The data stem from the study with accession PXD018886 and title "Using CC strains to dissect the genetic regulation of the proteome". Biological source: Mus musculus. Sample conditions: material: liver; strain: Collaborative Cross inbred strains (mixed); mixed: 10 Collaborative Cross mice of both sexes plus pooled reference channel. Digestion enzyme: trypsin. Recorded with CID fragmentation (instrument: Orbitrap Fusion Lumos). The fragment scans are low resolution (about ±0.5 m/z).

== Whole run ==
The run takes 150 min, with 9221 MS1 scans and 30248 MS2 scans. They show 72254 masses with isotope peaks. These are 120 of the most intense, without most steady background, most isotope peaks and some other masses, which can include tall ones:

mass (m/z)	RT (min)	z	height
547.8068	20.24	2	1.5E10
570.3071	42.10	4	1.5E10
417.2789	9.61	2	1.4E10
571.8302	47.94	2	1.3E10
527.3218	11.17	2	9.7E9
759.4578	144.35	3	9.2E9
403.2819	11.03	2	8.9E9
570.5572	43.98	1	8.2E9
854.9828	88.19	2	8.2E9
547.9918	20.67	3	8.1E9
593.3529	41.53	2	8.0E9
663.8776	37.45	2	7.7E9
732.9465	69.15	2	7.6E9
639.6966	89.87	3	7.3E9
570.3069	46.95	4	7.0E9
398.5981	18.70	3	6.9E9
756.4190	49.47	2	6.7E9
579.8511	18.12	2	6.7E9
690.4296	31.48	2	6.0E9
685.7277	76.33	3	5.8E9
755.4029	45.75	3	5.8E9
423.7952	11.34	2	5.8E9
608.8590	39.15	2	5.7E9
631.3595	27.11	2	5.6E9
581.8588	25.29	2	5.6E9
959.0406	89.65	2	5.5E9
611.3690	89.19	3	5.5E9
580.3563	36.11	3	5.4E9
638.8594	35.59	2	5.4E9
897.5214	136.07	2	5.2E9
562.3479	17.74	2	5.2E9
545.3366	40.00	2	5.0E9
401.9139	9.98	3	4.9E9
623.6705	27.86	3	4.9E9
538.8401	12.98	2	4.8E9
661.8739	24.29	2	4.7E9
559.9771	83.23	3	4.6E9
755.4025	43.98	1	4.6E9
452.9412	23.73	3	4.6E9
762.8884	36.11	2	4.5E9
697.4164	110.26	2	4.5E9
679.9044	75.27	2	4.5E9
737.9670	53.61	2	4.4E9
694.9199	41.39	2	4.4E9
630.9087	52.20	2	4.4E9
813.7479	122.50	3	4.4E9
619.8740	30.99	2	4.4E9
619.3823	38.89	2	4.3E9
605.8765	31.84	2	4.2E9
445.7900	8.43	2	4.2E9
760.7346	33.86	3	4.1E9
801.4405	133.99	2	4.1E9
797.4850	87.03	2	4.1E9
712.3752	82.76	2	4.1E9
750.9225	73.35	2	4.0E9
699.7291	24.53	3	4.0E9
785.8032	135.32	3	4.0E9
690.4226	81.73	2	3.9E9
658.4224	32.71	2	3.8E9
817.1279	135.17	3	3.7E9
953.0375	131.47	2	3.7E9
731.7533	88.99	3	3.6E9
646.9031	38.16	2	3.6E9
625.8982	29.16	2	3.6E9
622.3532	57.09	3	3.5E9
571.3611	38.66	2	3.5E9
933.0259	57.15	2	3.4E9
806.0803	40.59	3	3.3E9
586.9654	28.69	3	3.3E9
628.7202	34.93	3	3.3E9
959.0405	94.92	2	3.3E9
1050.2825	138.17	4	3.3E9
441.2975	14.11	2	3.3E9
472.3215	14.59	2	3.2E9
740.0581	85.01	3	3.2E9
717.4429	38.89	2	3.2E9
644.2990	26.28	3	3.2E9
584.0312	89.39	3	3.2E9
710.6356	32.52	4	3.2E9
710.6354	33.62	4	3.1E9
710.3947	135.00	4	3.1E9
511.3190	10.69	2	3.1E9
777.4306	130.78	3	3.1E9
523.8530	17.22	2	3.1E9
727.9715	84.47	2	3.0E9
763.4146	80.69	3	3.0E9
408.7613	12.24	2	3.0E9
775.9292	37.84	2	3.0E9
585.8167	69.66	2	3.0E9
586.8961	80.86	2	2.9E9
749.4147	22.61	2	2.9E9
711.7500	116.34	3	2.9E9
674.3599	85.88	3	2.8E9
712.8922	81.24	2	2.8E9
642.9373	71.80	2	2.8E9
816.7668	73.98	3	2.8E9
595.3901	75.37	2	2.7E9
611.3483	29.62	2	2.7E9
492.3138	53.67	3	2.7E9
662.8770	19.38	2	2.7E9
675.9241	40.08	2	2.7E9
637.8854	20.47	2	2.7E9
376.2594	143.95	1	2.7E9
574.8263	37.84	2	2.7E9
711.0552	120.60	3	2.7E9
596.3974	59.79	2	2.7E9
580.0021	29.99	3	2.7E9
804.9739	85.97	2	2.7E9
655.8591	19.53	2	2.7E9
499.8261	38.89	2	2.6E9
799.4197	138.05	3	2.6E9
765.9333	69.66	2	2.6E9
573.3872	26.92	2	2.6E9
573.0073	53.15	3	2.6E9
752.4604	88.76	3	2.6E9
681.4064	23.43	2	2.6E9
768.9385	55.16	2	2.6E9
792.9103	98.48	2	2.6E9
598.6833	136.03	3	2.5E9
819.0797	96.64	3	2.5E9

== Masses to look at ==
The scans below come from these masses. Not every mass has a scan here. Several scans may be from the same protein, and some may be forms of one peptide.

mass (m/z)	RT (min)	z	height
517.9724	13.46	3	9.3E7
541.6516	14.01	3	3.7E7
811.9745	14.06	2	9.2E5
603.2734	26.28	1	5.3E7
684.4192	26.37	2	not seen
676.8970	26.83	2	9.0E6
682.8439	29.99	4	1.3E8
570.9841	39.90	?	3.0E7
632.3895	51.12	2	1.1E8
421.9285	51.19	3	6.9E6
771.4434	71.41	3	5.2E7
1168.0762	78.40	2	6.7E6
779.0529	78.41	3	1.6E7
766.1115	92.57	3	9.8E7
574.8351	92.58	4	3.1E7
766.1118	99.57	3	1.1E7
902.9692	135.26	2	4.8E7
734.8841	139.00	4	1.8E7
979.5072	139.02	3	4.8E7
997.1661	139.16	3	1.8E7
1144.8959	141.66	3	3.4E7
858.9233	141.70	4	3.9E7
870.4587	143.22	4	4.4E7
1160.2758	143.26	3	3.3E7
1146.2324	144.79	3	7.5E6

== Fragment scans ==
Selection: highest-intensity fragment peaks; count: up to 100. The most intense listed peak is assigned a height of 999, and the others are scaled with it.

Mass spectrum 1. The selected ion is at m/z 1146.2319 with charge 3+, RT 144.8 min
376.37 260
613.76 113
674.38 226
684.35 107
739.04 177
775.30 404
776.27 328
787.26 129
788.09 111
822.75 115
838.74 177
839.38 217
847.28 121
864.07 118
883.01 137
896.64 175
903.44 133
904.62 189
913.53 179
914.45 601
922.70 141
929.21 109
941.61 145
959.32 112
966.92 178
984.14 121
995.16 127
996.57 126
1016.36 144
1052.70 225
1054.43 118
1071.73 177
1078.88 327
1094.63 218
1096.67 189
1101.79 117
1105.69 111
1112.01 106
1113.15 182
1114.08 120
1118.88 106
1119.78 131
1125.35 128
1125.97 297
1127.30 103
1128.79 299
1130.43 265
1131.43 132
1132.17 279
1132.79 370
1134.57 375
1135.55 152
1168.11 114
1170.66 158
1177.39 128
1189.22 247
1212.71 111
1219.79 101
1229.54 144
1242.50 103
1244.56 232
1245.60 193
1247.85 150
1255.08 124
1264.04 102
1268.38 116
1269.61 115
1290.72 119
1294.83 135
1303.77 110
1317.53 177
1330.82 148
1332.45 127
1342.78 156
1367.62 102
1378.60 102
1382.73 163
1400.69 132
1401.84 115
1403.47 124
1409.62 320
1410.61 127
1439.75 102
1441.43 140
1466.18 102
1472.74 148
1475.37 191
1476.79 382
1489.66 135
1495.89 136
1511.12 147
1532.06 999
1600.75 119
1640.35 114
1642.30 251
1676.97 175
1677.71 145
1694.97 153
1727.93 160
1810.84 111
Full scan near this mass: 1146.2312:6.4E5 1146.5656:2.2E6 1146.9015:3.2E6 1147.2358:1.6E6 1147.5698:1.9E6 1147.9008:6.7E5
Identified fragments: y6 at 674.38; y7 at 775.30; y8 at 903.44; y9 at 1016.36; b8 at 1244.56; b8 iso1 at 1245.60; y12 at 1409.62; b10-H2O at 1476.79; b12 at 1694.97
Call: (tmt)-IFYYIDSLSYTVDAFDYDLQTGQISNR (90%)

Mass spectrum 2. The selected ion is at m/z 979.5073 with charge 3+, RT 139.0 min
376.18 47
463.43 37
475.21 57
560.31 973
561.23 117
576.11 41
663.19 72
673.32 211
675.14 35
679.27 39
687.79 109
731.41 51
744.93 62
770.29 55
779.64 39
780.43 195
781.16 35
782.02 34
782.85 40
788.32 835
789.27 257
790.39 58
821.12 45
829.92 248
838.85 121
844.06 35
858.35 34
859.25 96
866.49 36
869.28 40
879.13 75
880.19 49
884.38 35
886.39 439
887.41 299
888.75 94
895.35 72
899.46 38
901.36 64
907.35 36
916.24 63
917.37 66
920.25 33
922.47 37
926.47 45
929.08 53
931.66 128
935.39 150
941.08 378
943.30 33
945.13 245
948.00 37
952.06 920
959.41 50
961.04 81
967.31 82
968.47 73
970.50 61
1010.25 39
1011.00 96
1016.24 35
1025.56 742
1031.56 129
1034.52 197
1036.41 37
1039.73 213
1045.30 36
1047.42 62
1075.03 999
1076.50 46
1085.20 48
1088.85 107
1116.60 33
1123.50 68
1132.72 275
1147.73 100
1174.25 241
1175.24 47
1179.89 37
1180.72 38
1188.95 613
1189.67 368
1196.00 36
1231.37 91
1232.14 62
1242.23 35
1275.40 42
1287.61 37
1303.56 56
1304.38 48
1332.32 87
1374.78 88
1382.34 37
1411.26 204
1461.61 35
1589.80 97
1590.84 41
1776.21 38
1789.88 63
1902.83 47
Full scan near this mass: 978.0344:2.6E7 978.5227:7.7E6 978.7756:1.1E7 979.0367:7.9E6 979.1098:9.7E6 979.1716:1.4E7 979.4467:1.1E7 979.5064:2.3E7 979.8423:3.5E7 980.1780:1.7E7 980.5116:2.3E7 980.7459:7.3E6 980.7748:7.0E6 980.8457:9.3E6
Identified fragments: y1 at 376.18; y3 at 560.31; y3 iso1 at 561.23; b3 at 576.11; b4 at 663.19; y4 at 673.32; b10^2 at 687.79; b11^2 at 731.41; y5-H2O at 770.29; y5 at 788.32; y5 iso1 at 789.27; b13-H2O^2 at 829.92; b13^2 at 838.85; b6 at 859.25; b14-H2O^2 at 886.39; y6 at 887.41; b14^2 at 895.35; b15^2 at 952.06; b16^2 at 1025.56; y7 at 1034.52; y16^2 at 1039.73; b7 at 1045.30; b17^2 at 1075.03; y17^2 at 1088.85; b18-H2O^2 at 1123.50; b18^2 at 1132.72; y8 at 1147.73; b19^2 at 1188.95; b9 at 1303.56; b9 iso1 at 1304.38; b11 at 1461.61; b15 at 1902.83
Call: (tmt)-C(cam)GESPVWEEASQSLLFVDIPSK(tmt) (99%)

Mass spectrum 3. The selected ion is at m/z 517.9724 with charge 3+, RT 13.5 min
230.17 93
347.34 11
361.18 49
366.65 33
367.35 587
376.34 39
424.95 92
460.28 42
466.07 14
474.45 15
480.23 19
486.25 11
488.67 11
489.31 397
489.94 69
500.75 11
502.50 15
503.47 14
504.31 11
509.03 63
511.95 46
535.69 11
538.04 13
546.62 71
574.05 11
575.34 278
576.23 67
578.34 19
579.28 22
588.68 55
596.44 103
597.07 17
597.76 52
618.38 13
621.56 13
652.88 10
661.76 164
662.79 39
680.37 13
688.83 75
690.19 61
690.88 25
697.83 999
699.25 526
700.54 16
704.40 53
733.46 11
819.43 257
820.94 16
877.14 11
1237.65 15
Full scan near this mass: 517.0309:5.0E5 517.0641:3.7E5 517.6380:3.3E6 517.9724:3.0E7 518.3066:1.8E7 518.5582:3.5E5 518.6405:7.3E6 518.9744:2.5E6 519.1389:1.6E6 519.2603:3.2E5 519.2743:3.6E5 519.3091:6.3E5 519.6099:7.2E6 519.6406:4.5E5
Identified fragments: b1 at 361.18; y2^2 at 367.35; y1 at 376.34; y3^2 at 424.95; b2 at 460.28; y4^2 at 489.31; b3 at 575.34; b3 iso1 at 576.23; y6^2 at 596.44; b4 at 704.40; b5 at 819.43
Call: (tmt)-MVDEDK(tmt)K(tmt) (99%)

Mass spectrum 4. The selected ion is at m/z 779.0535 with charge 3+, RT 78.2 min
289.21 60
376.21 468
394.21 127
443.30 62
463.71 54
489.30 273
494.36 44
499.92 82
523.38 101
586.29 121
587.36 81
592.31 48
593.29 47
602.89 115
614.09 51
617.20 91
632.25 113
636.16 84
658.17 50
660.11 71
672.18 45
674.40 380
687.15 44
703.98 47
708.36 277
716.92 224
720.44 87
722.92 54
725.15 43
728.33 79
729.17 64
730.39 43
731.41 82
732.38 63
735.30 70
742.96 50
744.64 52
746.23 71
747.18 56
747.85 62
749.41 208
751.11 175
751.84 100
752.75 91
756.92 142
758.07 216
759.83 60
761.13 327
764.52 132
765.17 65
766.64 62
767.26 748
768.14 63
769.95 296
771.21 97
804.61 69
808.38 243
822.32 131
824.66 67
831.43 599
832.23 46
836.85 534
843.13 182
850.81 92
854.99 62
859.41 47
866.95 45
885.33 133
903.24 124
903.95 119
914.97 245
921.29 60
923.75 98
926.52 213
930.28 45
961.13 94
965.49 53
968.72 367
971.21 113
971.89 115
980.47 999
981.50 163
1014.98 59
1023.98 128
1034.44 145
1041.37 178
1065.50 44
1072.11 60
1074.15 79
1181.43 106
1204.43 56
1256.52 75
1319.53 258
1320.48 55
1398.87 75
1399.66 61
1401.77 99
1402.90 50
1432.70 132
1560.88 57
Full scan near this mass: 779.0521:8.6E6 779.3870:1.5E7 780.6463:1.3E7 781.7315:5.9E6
Identified fragments: y2 at 289.21; y3 at 376.21; y4 at 489.30; b2 at 494.36; y9-H2O^2 at 499.92; b8^2 at 602.89; y6 at 674.40; b4 at 708.36; b10^2 at 716.92; y13-H2O^2 at 769.95; b12^2 at 831.43; b14-H2O^2 at 914.97; b6 at 926.52; b15^2 at 980.47; b16-H2O^2 at 1014.98; b16^2 at 1023.98; b17-H2O^2 at 1072.11; b9 at 1319.53; b9 iso1 at 1320.48; b10 at 1432.70; b11 at 1560.88
Call: (tmt)-YTVDAFDYDLQTGQISNR (99%)

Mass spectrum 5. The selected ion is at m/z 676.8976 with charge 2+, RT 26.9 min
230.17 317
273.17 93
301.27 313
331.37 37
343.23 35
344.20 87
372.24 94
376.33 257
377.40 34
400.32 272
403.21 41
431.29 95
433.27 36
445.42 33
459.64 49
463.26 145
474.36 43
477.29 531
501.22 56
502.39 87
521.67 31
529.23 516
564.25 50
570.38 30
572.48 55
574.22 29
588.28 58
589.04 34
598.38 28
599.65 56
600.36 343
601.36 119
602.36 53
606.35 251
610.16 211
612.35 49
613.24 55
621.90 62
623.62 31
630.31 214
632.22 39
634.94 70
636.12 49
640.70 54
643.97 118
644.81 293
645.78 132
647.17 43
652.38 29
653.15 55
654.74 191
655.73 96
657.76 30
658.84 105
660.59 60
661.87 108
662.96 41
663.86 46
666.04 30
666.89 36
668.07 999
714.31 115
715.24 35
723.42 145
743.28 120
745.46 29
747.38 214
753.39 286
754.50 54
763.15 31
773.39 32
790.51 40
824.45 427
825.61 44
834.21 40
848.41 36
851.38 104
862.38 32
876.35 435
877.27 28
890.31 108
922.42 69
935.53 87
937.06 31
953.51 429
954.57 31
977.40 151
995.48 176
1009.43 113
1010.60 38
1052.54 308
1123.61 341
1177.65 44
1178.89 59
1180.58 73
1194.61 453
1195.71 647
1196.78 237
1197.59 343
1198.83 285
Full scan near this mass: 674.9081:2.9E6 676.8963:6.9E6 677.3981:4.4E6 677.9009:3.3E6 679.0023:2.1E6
Identified fragments: b1 at 344.20; y1 at 376.33; y1 iso1 at 377.40; a2 at 403.21; b2 at 431.29; y2 at 463.26; a3 at 474.36; b3 at 502.39; y3 at 610.16; b4-H2O at 612.35; b4-NH3 at 613.24; b4 at 630.31; parent-H2O^2 at 668.07; y4 at 723.42; b5 at 743.28; y5 at 851.38; b6 at 890.31; y6 at 922.42; b7 at 977.40; y7 at 1009.43; y7 iso1 at 1010.60
Call: (tmt)-NSAQLFSK(tmt) (75%)

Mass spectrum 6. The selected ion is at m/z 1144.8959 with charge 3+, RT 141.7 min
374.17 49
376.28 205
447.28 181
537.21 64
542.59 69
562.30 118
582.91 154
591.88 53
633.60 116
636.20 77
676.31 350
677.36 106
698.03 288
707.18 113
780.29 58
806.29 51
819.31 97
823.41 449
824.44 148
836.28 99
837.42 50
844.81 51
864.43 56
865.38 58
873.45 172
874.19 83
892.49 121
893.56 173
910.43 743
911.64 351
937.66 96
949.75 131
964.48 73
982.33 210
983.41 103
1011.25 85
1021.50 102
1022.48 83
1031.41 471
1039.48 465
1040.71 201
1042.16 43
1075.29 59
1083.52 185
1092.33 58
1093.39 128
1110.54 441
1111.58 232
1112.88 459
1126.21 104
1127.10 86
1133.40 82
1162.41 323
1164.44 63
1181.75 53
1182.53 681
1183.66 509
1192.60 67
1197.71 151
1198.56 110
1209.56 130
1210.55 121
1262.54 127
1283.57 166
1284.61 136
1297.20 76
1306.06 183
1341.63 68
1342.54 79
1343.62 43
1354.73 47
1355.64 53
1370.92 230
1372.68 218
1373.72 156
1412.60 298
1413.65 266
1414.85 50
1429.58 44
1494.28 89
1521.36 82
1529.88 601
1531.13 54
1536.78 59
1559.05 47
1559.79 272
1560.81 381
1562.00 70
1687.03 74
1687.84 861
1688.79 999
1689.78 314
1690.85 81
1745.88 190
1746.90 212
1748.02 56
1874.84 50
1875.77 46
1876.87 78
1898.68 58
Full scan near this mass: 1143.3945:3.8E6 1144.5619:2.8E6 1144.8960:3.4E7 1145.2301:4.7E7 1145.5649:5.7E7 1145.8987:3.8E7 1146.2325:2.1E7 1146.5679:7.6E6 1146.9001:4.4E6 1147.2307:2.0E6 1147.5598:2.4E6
Identified fragments: a2 at 374.17; y1 at 376.28; y2 at 447.28; y3 or b3 at 562.30; y4 at 676.31; y4 iso1 at 677.36; b11^2 at 780.29; y5-NH3 at 806.29; b5 at 819.31; y5 at 823.41; y5 iso1 at 824.44; b12^2 at 844.81; y13-H2O^2 at 864.43; y13^2 at 873.45; y6 at 910.43; y14^2 at 937.66; b14^2 at 949.75; b6-H2O at 964.48; b6 at 982.33; b6 iso1 at 983.41; y15^2 at 1011.25; y7-H2O at 1021.50; b15^2 at 1031.41; y7 at 1039.48; b7 at 1083.52; y8 at 1110.54; y8 iso1 at 1111.58; b16^2 at 1112.88; y17^2 at 1126.21; b17^2 at 1162.41; b8-H2O at 1164.44; b8 at 1182.53; b8 iso1 at 1183.66; y9-NH3 at 1192.60; b18^2 at 1197.71; y9 at 1209.56; y9 iso1 at 1210.55; b19^2 at 1262.54; b9 at 1283.57; b9 iso1 at 1284.61; b20^2 at 1306.06; y10-H2O at 1354.73; y10-NH3 at 1355.64; y10 at 1372.68; y10 iso1 at 1373.72; b10 at 1412.60; b10 iso1 at 1413.65; b11 at 1559.79; b12 at 1687.84; b12 iso1 at 1688.79; y13 at 1745.88; y13 iso1 at 1746.90
Call: (tmt)-TAC(cam)QEYTVTEFQPLYYVAESFNDAK(tmt) (99%)

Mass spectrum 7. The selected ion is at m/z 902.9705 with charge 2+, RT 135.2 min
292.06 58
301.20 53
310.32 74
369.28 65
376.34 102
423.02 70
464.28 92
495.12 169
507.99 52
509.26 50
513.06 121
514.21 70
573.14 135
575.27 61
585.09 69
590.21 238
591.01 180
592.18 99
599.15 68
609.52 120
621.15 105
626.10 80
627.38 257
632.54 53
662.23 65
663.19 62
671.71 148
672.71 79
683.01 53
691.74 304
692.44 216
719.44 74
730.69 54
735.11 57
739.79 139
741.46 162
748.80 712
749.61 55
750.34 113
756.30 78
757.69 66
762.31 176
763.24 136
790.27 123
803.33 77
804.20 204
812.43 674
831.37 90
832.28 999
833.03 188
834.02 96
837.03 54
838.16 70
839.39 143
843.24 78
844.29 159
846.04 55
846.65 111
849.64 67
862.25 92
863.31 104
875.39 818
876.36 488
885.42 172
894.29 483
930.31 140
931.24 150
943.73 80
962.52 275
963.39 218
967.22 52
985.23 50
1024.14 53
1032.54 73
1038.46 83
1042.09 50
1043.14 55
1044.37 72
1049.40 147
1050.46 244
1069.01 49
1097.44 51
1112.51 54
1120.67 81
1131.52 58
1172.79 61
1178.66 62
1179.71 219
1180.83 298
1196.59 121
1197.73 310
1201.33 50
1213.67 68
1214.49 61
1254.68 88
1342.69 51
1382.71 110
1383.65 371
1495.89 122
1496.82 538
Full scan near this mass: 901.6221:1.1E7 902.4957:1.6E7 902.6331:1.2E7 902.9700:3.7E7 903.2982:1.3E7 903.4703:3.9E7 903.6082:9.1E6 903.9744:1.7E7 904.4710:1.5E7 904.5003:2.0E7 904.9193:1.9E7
Identified fragments: y2-H2O at 292.06; b1 at 301.20; y3 at 423.02; b2 at 464.28; a5 at 621.15; y6 at 756.30; b6 at 762.31; y7 at 843.24; b7 at 875.39; b7 iso1 at 876.36; parent-H2O^2 at 894.29; y8 at 930.31; b8 at 962.52; b9 at 1049.40; b10-H2O at 1178.66; b10 at 1196.59; y11 at 1213.67; y11 iso1 at 1214.49; b12 at 1382.71; b13 at 1495.89
Call: (tmt)-AYGAGLLSSFGELQY (99%)

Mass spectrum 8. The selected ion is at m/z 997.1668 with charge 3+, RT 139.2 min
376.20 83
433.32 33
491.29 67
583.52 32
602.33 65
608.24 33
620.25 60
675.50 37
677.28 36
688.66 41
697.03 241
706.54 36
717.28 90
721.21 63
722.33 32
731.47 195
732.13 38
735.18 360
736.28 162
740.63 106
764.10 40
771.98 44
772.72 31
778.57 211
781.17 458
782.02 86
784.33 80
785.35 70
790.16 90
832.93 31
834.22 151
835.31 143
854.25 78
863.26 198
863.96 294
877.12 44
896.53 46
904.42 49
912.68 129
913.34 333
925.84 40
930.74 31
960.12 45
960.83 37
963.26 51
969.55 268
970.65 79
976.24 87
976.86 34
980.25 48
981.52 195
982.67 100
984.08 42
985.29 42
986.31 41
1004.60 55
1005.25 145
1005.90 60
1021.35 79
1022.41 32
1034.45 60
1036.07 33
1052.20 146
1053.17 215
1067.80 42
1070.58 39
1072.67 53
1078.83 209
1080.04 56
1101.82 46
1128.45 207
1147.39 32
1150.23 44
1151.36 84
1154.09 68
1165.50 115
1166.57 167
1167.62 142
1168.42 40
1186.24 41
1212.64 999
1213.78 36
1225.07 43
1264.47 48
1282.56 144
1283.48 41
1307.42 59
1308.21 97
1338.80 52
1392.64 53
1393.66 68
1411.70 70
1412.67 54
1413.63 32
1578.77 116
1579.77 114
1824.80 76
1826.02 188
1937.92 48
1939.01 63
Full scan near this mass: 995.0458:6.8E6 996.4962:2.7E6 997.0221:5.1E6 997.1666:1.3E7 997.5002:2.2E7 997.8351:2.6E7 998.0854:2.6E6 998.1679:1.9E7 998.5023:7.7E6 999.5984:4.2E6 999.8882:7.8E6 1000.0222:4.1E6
Identified fragments: y1 at 376.20; b3 at 608.24; y3 at 620.25; y4-H2O at 717.28; b4 at 721.21; b4 iso1 at 722.33; b10-H2O^2 at 731.47; y4 at 735.18; y4 iso1 at 736.28; b10^2 at 740.63; b11-H2O^2 at 781.17; b11^2 or y12-H2O^2 at 790.16; y5 at 834.22; b12^2 or y13^2 at 863.26; b13^2 at 913.34; y6-H2O at 963.26; b14^2 at 969.55; y15-H2O^2 or y15-NH3^2 at 976.24; y6 at 981.52; y6 iso1 at 982.67; b15^2 at 1005.25; b6 at 1021.35; b6 iso1 at 1022.41; y7-H2O at 1034.45; y7 at 1052.20; b16^2 at 1078.83; b17^2 at 1128.45; y8-H2O at 1147.39; y8 at 1165.50; b9 at 1392.64; y10 at 1411.70; y10 iso1 at 1412.67; b11 at 1578.77; b11 iso1 at 1579.77; b13 at 1824.80; b14 at 1937.92; b14 iso1 at 1939.01
Call: (tmt)-FC(cam)ALNWENQSVFVLAM(ox)VDEDK(tmt) (99%)

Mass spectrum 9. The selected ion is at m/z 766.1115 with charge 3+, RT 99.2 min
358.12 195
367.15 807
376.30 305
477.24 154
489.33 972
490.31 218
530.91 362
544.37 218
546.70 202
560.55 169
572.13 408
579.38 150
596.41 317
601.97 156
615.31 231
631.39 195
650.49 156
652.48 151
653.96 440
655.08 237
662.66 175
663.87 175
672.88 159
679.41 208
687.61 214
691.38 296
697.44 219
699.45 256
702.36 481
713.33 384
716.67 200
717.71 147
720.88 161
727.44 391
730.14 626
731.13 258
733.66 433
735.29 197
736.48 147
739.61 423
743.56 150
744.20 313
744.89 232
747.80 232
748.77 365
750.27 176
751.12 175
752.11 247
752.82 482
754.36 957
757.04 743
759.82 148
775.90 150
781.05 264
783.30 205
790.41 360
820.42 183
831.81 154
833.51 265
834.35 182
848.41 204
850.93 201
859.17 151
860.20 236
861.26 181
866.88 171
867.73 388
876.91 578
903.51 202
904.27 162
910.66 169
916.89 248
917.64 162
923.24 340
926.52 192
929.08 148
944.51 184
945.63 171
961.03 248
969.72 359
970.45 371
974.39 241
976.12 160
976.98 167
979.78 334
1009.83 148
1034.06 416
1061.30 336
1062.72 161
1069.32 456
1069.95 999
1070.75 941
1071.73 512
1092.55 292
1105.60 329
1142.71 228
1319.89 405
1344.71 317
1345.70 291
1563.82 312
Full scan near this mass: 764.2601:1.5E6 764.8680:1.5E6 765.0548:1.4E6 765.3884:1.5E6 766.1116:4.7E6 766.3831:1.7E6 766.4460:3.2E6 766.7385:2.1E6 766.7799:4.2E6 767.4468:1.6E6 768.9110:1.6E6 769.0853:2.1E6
Against scan 3, this peptide measures about 744.42 Da heavier. The peaks in common include that scan's y1 and y6^2. Moved by the same mass: scan 3's b1 to 1105.60 (b8 here), b3 to 1319.89 (b10 here), b5 to 1563.82 (b12 here).
Identified fragments: y1 at 376.30; b3 at 544.37; y6^2 at 596.41; b4 at 691.38; y8^2 at 697.44; y2 at 733.66; y9^2 at 754.36; b5 at 790.41; y11^2 at 876.91; b6 at 903.51; y12^2 at 926.52; y13^2 at 970.45; y5 at 1092.55; b8 at 1105.60; b10 at 1319.89; b12 at 1563.82
Call: (tmt)-QSVFVLAMVDEDK(tmt)K(tmt) (99%)

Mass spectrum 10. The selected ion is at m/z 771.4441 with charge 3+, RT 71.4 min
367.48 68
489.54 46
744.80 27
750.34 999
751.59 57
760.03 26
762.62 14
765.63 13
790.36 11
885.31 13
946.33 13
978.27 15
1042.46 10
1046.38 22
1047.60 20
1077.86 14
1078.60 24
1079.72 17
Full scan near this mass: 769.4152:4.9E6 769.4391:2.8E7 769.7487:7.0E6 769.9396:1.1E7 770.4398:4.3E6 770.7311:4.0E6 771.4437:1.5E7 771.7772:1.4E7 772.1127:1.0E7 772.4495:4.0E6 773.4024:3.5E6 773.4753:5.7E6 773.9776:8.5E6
Identified fragments: y2^2 at 367.48; y4^2 at 489.54
Call: (tmt)-QSVFVLAM(ox)VDEDK(tmt)K(tmt) (80%)

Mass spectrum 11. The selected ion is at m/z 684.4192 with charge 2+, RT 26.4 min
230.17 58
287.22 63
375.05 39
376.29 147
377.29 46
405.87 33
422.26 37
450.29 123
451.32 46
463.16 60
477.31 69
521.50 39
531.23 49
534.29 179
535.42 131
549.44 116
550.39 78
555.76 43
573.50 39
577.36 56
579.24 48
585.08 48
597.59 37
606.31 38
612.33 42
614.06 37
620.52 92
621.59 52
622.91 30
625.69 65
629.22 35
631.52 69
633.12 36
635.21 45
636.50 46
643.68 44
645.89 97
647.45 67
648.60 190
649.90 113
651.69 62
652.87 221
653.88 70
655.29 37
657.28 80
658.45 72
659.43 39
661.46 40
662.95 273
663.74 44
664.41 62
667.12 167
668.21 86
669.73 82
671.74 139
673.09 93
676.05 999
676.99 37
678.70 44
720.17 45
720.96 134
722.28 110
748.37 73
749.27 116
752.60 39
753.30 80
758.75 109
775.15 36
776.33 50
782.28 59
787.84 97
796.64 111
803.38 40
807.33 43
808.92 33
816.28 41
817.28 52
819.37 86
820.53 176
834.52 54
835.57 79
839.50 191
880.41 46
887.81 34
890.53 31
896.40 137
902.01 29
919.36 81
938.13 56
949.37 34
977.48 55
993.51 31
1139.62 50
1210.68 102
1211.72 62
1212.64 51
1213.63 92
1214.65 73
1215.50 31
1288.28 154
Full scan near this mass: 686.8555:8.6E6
Identified fragments: b1 at 287.22; y1 at 376.29; y1 iso1 at 377.29; a2 at 422.26; b2 at 450.29; b2 iso1 at 451.32; y2 at 477.31; b3-H2O at 531.23; y3 at 534.29; b3 at 549.44; b4 at 620.52; y4 at 647.45; y5 at 748.37; y6 at 819.37; b6 at 834.52
Call: (tmt)-GYVATIGTK(tmt) (99%)

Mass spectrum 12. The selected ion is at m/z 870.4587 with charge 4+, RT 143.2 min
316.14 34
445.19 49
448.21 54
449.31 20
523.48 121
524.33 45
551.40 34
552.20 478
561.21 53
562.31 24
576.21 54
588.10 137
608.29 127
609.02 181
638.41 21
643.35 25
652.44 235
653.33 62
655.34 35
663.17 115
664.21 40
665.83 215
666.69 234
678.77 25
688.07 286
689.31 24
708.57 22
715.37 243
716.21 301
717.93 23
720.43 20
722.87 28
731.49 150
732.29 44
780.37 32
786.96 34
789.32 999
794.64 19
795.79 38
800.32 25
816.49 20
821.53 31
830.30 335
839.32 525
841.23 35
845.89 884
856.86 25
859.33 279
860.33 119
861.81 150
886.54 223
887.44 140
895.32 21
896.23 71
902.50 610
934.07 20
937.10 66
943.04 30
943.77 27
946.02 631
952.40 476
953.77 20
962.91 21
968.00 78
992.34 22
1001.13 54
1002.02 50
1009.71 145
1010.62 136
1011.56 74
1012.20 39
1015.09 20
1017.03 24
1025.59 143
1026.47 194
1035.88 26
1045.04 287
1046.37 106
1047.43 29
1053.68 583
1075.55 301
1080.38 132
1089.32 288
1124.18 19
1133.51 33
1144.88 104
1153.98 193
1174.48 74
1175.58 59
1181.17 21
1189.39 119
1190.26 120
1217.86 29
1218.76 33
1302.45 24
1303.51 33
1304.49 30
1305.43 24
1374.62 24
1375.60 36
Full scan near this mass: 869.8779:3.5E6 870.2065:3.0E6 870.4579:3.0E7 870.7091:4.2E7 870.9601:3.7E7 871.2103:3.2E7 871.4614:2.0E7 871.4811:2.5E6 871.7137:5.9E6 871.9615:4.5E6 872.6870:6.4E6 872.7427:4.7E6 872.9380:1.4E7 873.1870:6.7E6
Compared with scan 2, this peptide measures about 542.31 Da heavier. The peaks in common include that scan's b6, b9, b10^2, b11^2, b13^2, b15^2, b16^2 and b19^2.
Identified fragments: y3 at 448.21; y3 iso1 at 449.31; b7^2 at 523.48; y7^2 at 552.20; y4 at 561.21; y4 iso1 at 562.31; b3 at 576.21; y8^2 at 608.29; b9^2 at 652.44; b4 at 663.17; b4 iso1 at 664.21; y9^2 at 665.83; b10^2 at 688.07; y10^2 at 715.37; b11^2 at 731.49; y11^2 at 789.32; b13^2 at 839.32; y12^2 at 845.89; b6 at 859.33; b6 iso1 at 860.33; b14-H2O^2 at 886.54; y13^2 at 902.50; y14^2 at 946.02; b15^2 at 952.40; y15^2 at 1009.71; b16^2 at 1025.59; b8 at 1174.48; b8 iso1 at 1175.58; b19^2 at 1189.39; y19^2 at 1217.86; b9 at 1303.51; b9 iso1 at 1304.49; b10 at 1374.62
Call: (tmt)-C(cam)GESPVWEEASQSLLFVDIPSK(tmt)IIC(cam)R (99%)

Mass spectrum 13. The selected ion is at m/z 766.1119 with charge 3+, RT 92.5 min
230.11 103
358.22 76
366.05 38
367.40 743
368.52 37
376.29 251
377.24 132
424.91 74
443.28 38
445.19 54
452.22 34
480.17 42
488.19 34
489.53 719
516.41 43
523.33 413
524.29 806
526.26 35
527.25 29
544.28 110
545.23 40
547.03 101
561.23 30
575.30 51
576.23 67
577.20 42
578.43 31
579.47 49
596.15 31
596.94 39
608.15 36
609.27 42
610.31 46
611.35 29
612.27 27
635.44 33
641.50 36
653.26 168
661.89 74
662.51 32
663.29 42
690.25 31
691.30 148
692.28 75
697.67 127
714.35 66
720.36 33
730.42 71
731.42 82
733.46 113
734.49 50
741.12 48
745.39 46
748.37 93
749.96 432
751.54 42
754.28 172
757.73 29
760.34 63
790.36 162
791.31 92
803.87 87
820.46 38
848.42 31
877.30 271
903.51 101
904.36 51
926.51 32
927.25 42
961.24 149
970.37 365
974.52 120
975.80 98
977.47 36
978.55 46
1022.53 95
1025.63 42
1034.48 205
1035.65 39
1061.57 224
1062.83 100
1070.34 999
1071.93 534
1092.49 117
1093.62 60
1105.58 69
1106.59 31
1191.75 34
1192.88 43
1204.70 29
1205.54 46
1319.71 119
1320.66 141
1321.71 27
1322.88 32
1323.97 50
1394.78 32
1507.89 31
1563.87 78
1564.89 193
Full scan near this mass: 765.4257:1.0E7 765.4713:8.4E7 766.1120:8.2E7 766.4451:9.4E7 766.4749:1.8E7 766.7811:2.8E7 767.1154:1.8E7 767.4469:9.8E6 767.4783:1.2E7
The same precursor as scan 9, but 7 min earlier. Recurring here: scan 9's y1, y2, y5, y8^2, y9^2, y11^2, y12^2 and y13^2.
Identified fragments: y2^2 at 367.40; y1 at 376.29; b2 at 445.19; y4^2 at 489.53; b3-H2O at 526.26; b3 at 544.28; b3 iso1 at 545.23; y5^2 at 547.03; y7-NH3^2 or y7-H2O^2 at 653.26; y7^2 at 661.89; a4 at 663.29; b4 at 691.30; b4 iso1 at 692.28; y8^2 at 697.67; y2 at 733.46; y2 iso1 at 734.49; y9^2 at 754.28; b5 at 790.36; b5 iso1 at 791.31; y10^2 at 803.87; y3 at 848.42; y11^2 at 877.30; b6 at 903.51; b6 iso1 at 904.36; y12^2 at 926.51; b13^2 or y13-H2O^2 at 961.24; y13^2 at 970.37; b7 at 974.52; y4 at 977.47; y5 at 1092.49; y5 iso1 at 1093.62; b8 at 1105.58; b8 iso1 at 1106.59; y6 at 1191.75; b9 at 1204.70; b10 at 1319.71; b12 at 1563.87
Call: (tmt)-QSVFVLAMVDEDK(tmt)K(tmt) (99%)

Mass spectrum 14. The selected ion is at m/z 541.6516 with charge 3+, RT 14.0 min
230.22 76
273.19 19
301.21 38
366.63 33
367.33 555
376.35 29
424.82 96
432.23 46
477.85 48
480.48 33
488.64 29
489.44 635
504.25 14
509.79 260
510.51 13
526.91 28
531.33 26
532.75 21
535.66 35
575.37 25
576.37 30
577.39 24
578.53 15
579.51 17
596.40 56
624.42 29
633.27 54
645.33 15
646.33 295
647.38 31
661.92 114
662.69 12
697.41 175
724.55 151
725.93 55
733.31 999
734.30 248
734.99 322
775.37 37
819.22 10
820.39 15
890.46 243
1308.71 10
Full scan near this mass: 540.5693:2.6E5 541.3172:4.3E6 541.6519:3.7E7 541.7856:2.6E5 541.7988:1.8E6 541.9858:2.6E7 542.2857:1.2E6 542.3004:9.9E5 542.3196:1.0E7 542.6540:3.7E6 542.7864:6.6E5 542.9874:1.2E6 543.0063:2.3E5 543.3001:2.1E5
Relative to scan 3, this peptide measures about 71.04 Da heavier. Shared peaks include scan 3's y1, y2^2, y3^2, y4^2 and y6^2. Shifted by that mass: that scan's b1 to 432.23 (b2 here), b2 to 531.33 (b3 here), b3 to 646.33 (b4 here), b4 to 775.37 (b5 here), b5 to 890.46 (b6 here).
Identified fragments: a1 at 273.19; b1 at 301.21; y2^2 at 367.33; y1 at 376.35; y3^2 at 424.82; b2 at 432.23; y4-H2O^2 at 480.48; y4^2 at 489.44; b3 at 531.33; parent-H2O^3 at 535.66; y6^2 at 596.40; b7^2 at 624.42; b4 at 646.33; b4 iso1 at 647.38; y7^2 at 661.92; y2 at 733.31; y2 iso1 at 734.30; b5 at 775.37; b6 at 890.46
Call: (tmt)-AMVDEDK(tmt)K(tmt) (99%)

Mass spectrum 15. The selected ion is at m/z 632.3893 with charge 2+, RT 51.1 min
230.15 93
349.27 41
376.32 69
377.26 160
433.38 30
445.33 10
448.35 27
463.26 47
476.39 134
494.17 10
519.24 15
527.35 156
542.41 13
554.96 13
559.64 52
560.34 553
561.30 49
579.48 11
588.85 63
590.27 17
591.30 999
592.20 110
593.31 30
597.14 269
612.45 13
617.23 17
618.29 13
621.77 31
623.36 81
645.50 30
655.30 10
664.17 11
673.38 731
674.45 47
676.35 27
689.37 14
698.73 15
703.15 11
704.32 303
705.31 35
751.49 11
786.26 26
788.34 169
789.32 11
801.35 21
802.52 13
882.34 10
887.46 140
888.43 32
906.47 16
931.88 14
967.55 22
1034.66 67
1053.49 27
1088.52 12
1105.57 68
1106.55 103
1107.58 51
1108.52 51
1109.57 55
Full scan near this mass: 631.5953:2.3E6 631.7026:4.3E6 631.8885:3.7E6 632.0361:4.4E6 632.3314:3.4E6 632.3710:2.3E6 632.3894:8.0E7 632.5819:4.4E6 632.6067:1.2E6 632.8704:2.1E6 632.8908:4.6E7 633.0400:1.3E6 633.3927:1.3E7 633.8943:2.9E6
Against scan 2, this peptide measures about 1672.74 Da lighter. The peaks in common include that scan's y1, y3, y4, y5 and y6.
Identified fragments: a1 at 349.27; y1 at 376.32; b1 at 377.26; a2 at 448.35; y2 at 463.26; b2 at 476.39; y3 at 560.34; y3 iso1 at 561.30; b3 at 591.30; b3 iso1 at 592.20; parent-H2O^2 at 623.36; y4 at 673.38; y4 iso1 at 674.45; a4 at 676.35; b4 at 704.32; b4 iso1 at 705.31; y5 at 788.34; y5 iso1 at 789.32; b5 at 801.35; b5 iso1 at 802.52; y6 at 887.46
Call: (tmt)-FVDIPSK(tmt) (99%)

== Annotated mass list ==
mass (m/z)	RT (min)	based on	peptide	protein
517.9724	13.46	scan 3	(tmt)-MVDEDK(tmt)K(tmt)	Rgn
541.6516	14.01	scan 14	(tmt)-AMVDEDK(tmt)K(tmt)	Rgn
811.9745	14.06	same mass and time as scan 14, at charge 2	(tmt)-AMVDEDK(tmt)K(tmt)	Rgn
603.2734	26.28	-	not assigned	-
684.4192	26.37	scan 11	(tmt)-GYVATIGTK(tmt)	Rgn
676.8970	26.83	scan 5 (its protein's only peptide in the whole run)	(tmt)-NSAQLFSK(tmt) (uncertain)	Akap11, if the peptide is right (rests on one peptide)
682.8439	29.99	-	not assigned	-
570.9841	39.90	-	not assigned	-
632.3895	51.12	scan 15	(tmt)-FVDIPSK(tmt)	Rgn
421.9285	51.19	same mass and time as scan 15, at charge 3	(tmt)-FVDIPSK(tmt)	Rgn
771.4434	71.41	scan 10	(tmt)-QSVFVLAM(ox)VDEDK(tmt)K(tmt) (uncertain)	Rgn, if the peptide is right
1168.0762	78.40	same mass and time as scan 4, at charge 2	(tmt)-YTVDAFDYDLQTGQISNR	Rgn
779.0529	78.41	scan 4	(tmt)-YTVDAFDYDLQTGQISNR	Rgn
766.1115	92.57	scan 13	(tmt)-QSVFVLAMVDEDK(tmt)K(tmt)	Rgn
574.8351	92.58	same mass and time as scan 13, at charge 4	(tmt)-QSVFVLAMVDEDK(tmt)K(tmt)	Rgn
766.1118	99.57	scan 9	(tmt)-QSVFVLAMVDEDK(tmt)K(tmt)	Rgn
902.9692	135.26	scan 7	(tmt)-AYGAGLLSSFGELQY	Pah
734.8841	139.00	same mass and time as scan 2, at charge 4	(tmt)-C(cam)GESPVWEEASQSLLFVDIPSK(tmt)	Rgn
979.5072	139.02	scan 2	(tmt)-C(cam)GESPVWEEASQSLLFVDIPSK(tmt)	Rgn
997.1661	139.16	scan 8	(tmt)-FC(cam)ALNWENQSVFVLAM(ox)VDEDK(tmt)	Rgn
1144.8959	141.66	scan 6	(tmt)-TAC(cam)QEYTVTEFQPLYYVAESFNDAK(tmt)	Pah
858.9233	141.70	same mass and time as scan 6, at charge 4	(tmt)-TAC(cam)QEYTVTEFQPLYYVAESFNDAK(tmt)	Pah
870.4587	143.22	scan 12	(tmt)-C(cam)GESPVWEEASQSLLFVDIPSK(tmt)IIC(cam)R	Rgn
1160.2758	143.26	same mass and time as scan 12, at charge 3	(tmt)-C(cam)GESPVWEEASQSLLFVDIPSK(tmt)IIC(cam)R	Rgn
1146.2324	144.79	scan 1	(tmt)-IFYYIDSLSYTVDAFDYDLQTGQISNR	Rgn

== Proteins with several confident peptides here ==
- Scans 1, 2, 3, 4, 8, 9, 11, 12, 13, 14 and 15: 10 peptides of Regucalcin (Rgn, Q64374). These scans cover residues 16-41, 68-98 and 164-190 of its 299 residues. Scan 10 may belong here too.
- Scans 6 and 7: 2 peptides of Phenylalanine-4-hydroxylase (Pah, P16331). These scans cover residues 342-356 and 372-396 of its 453 residues.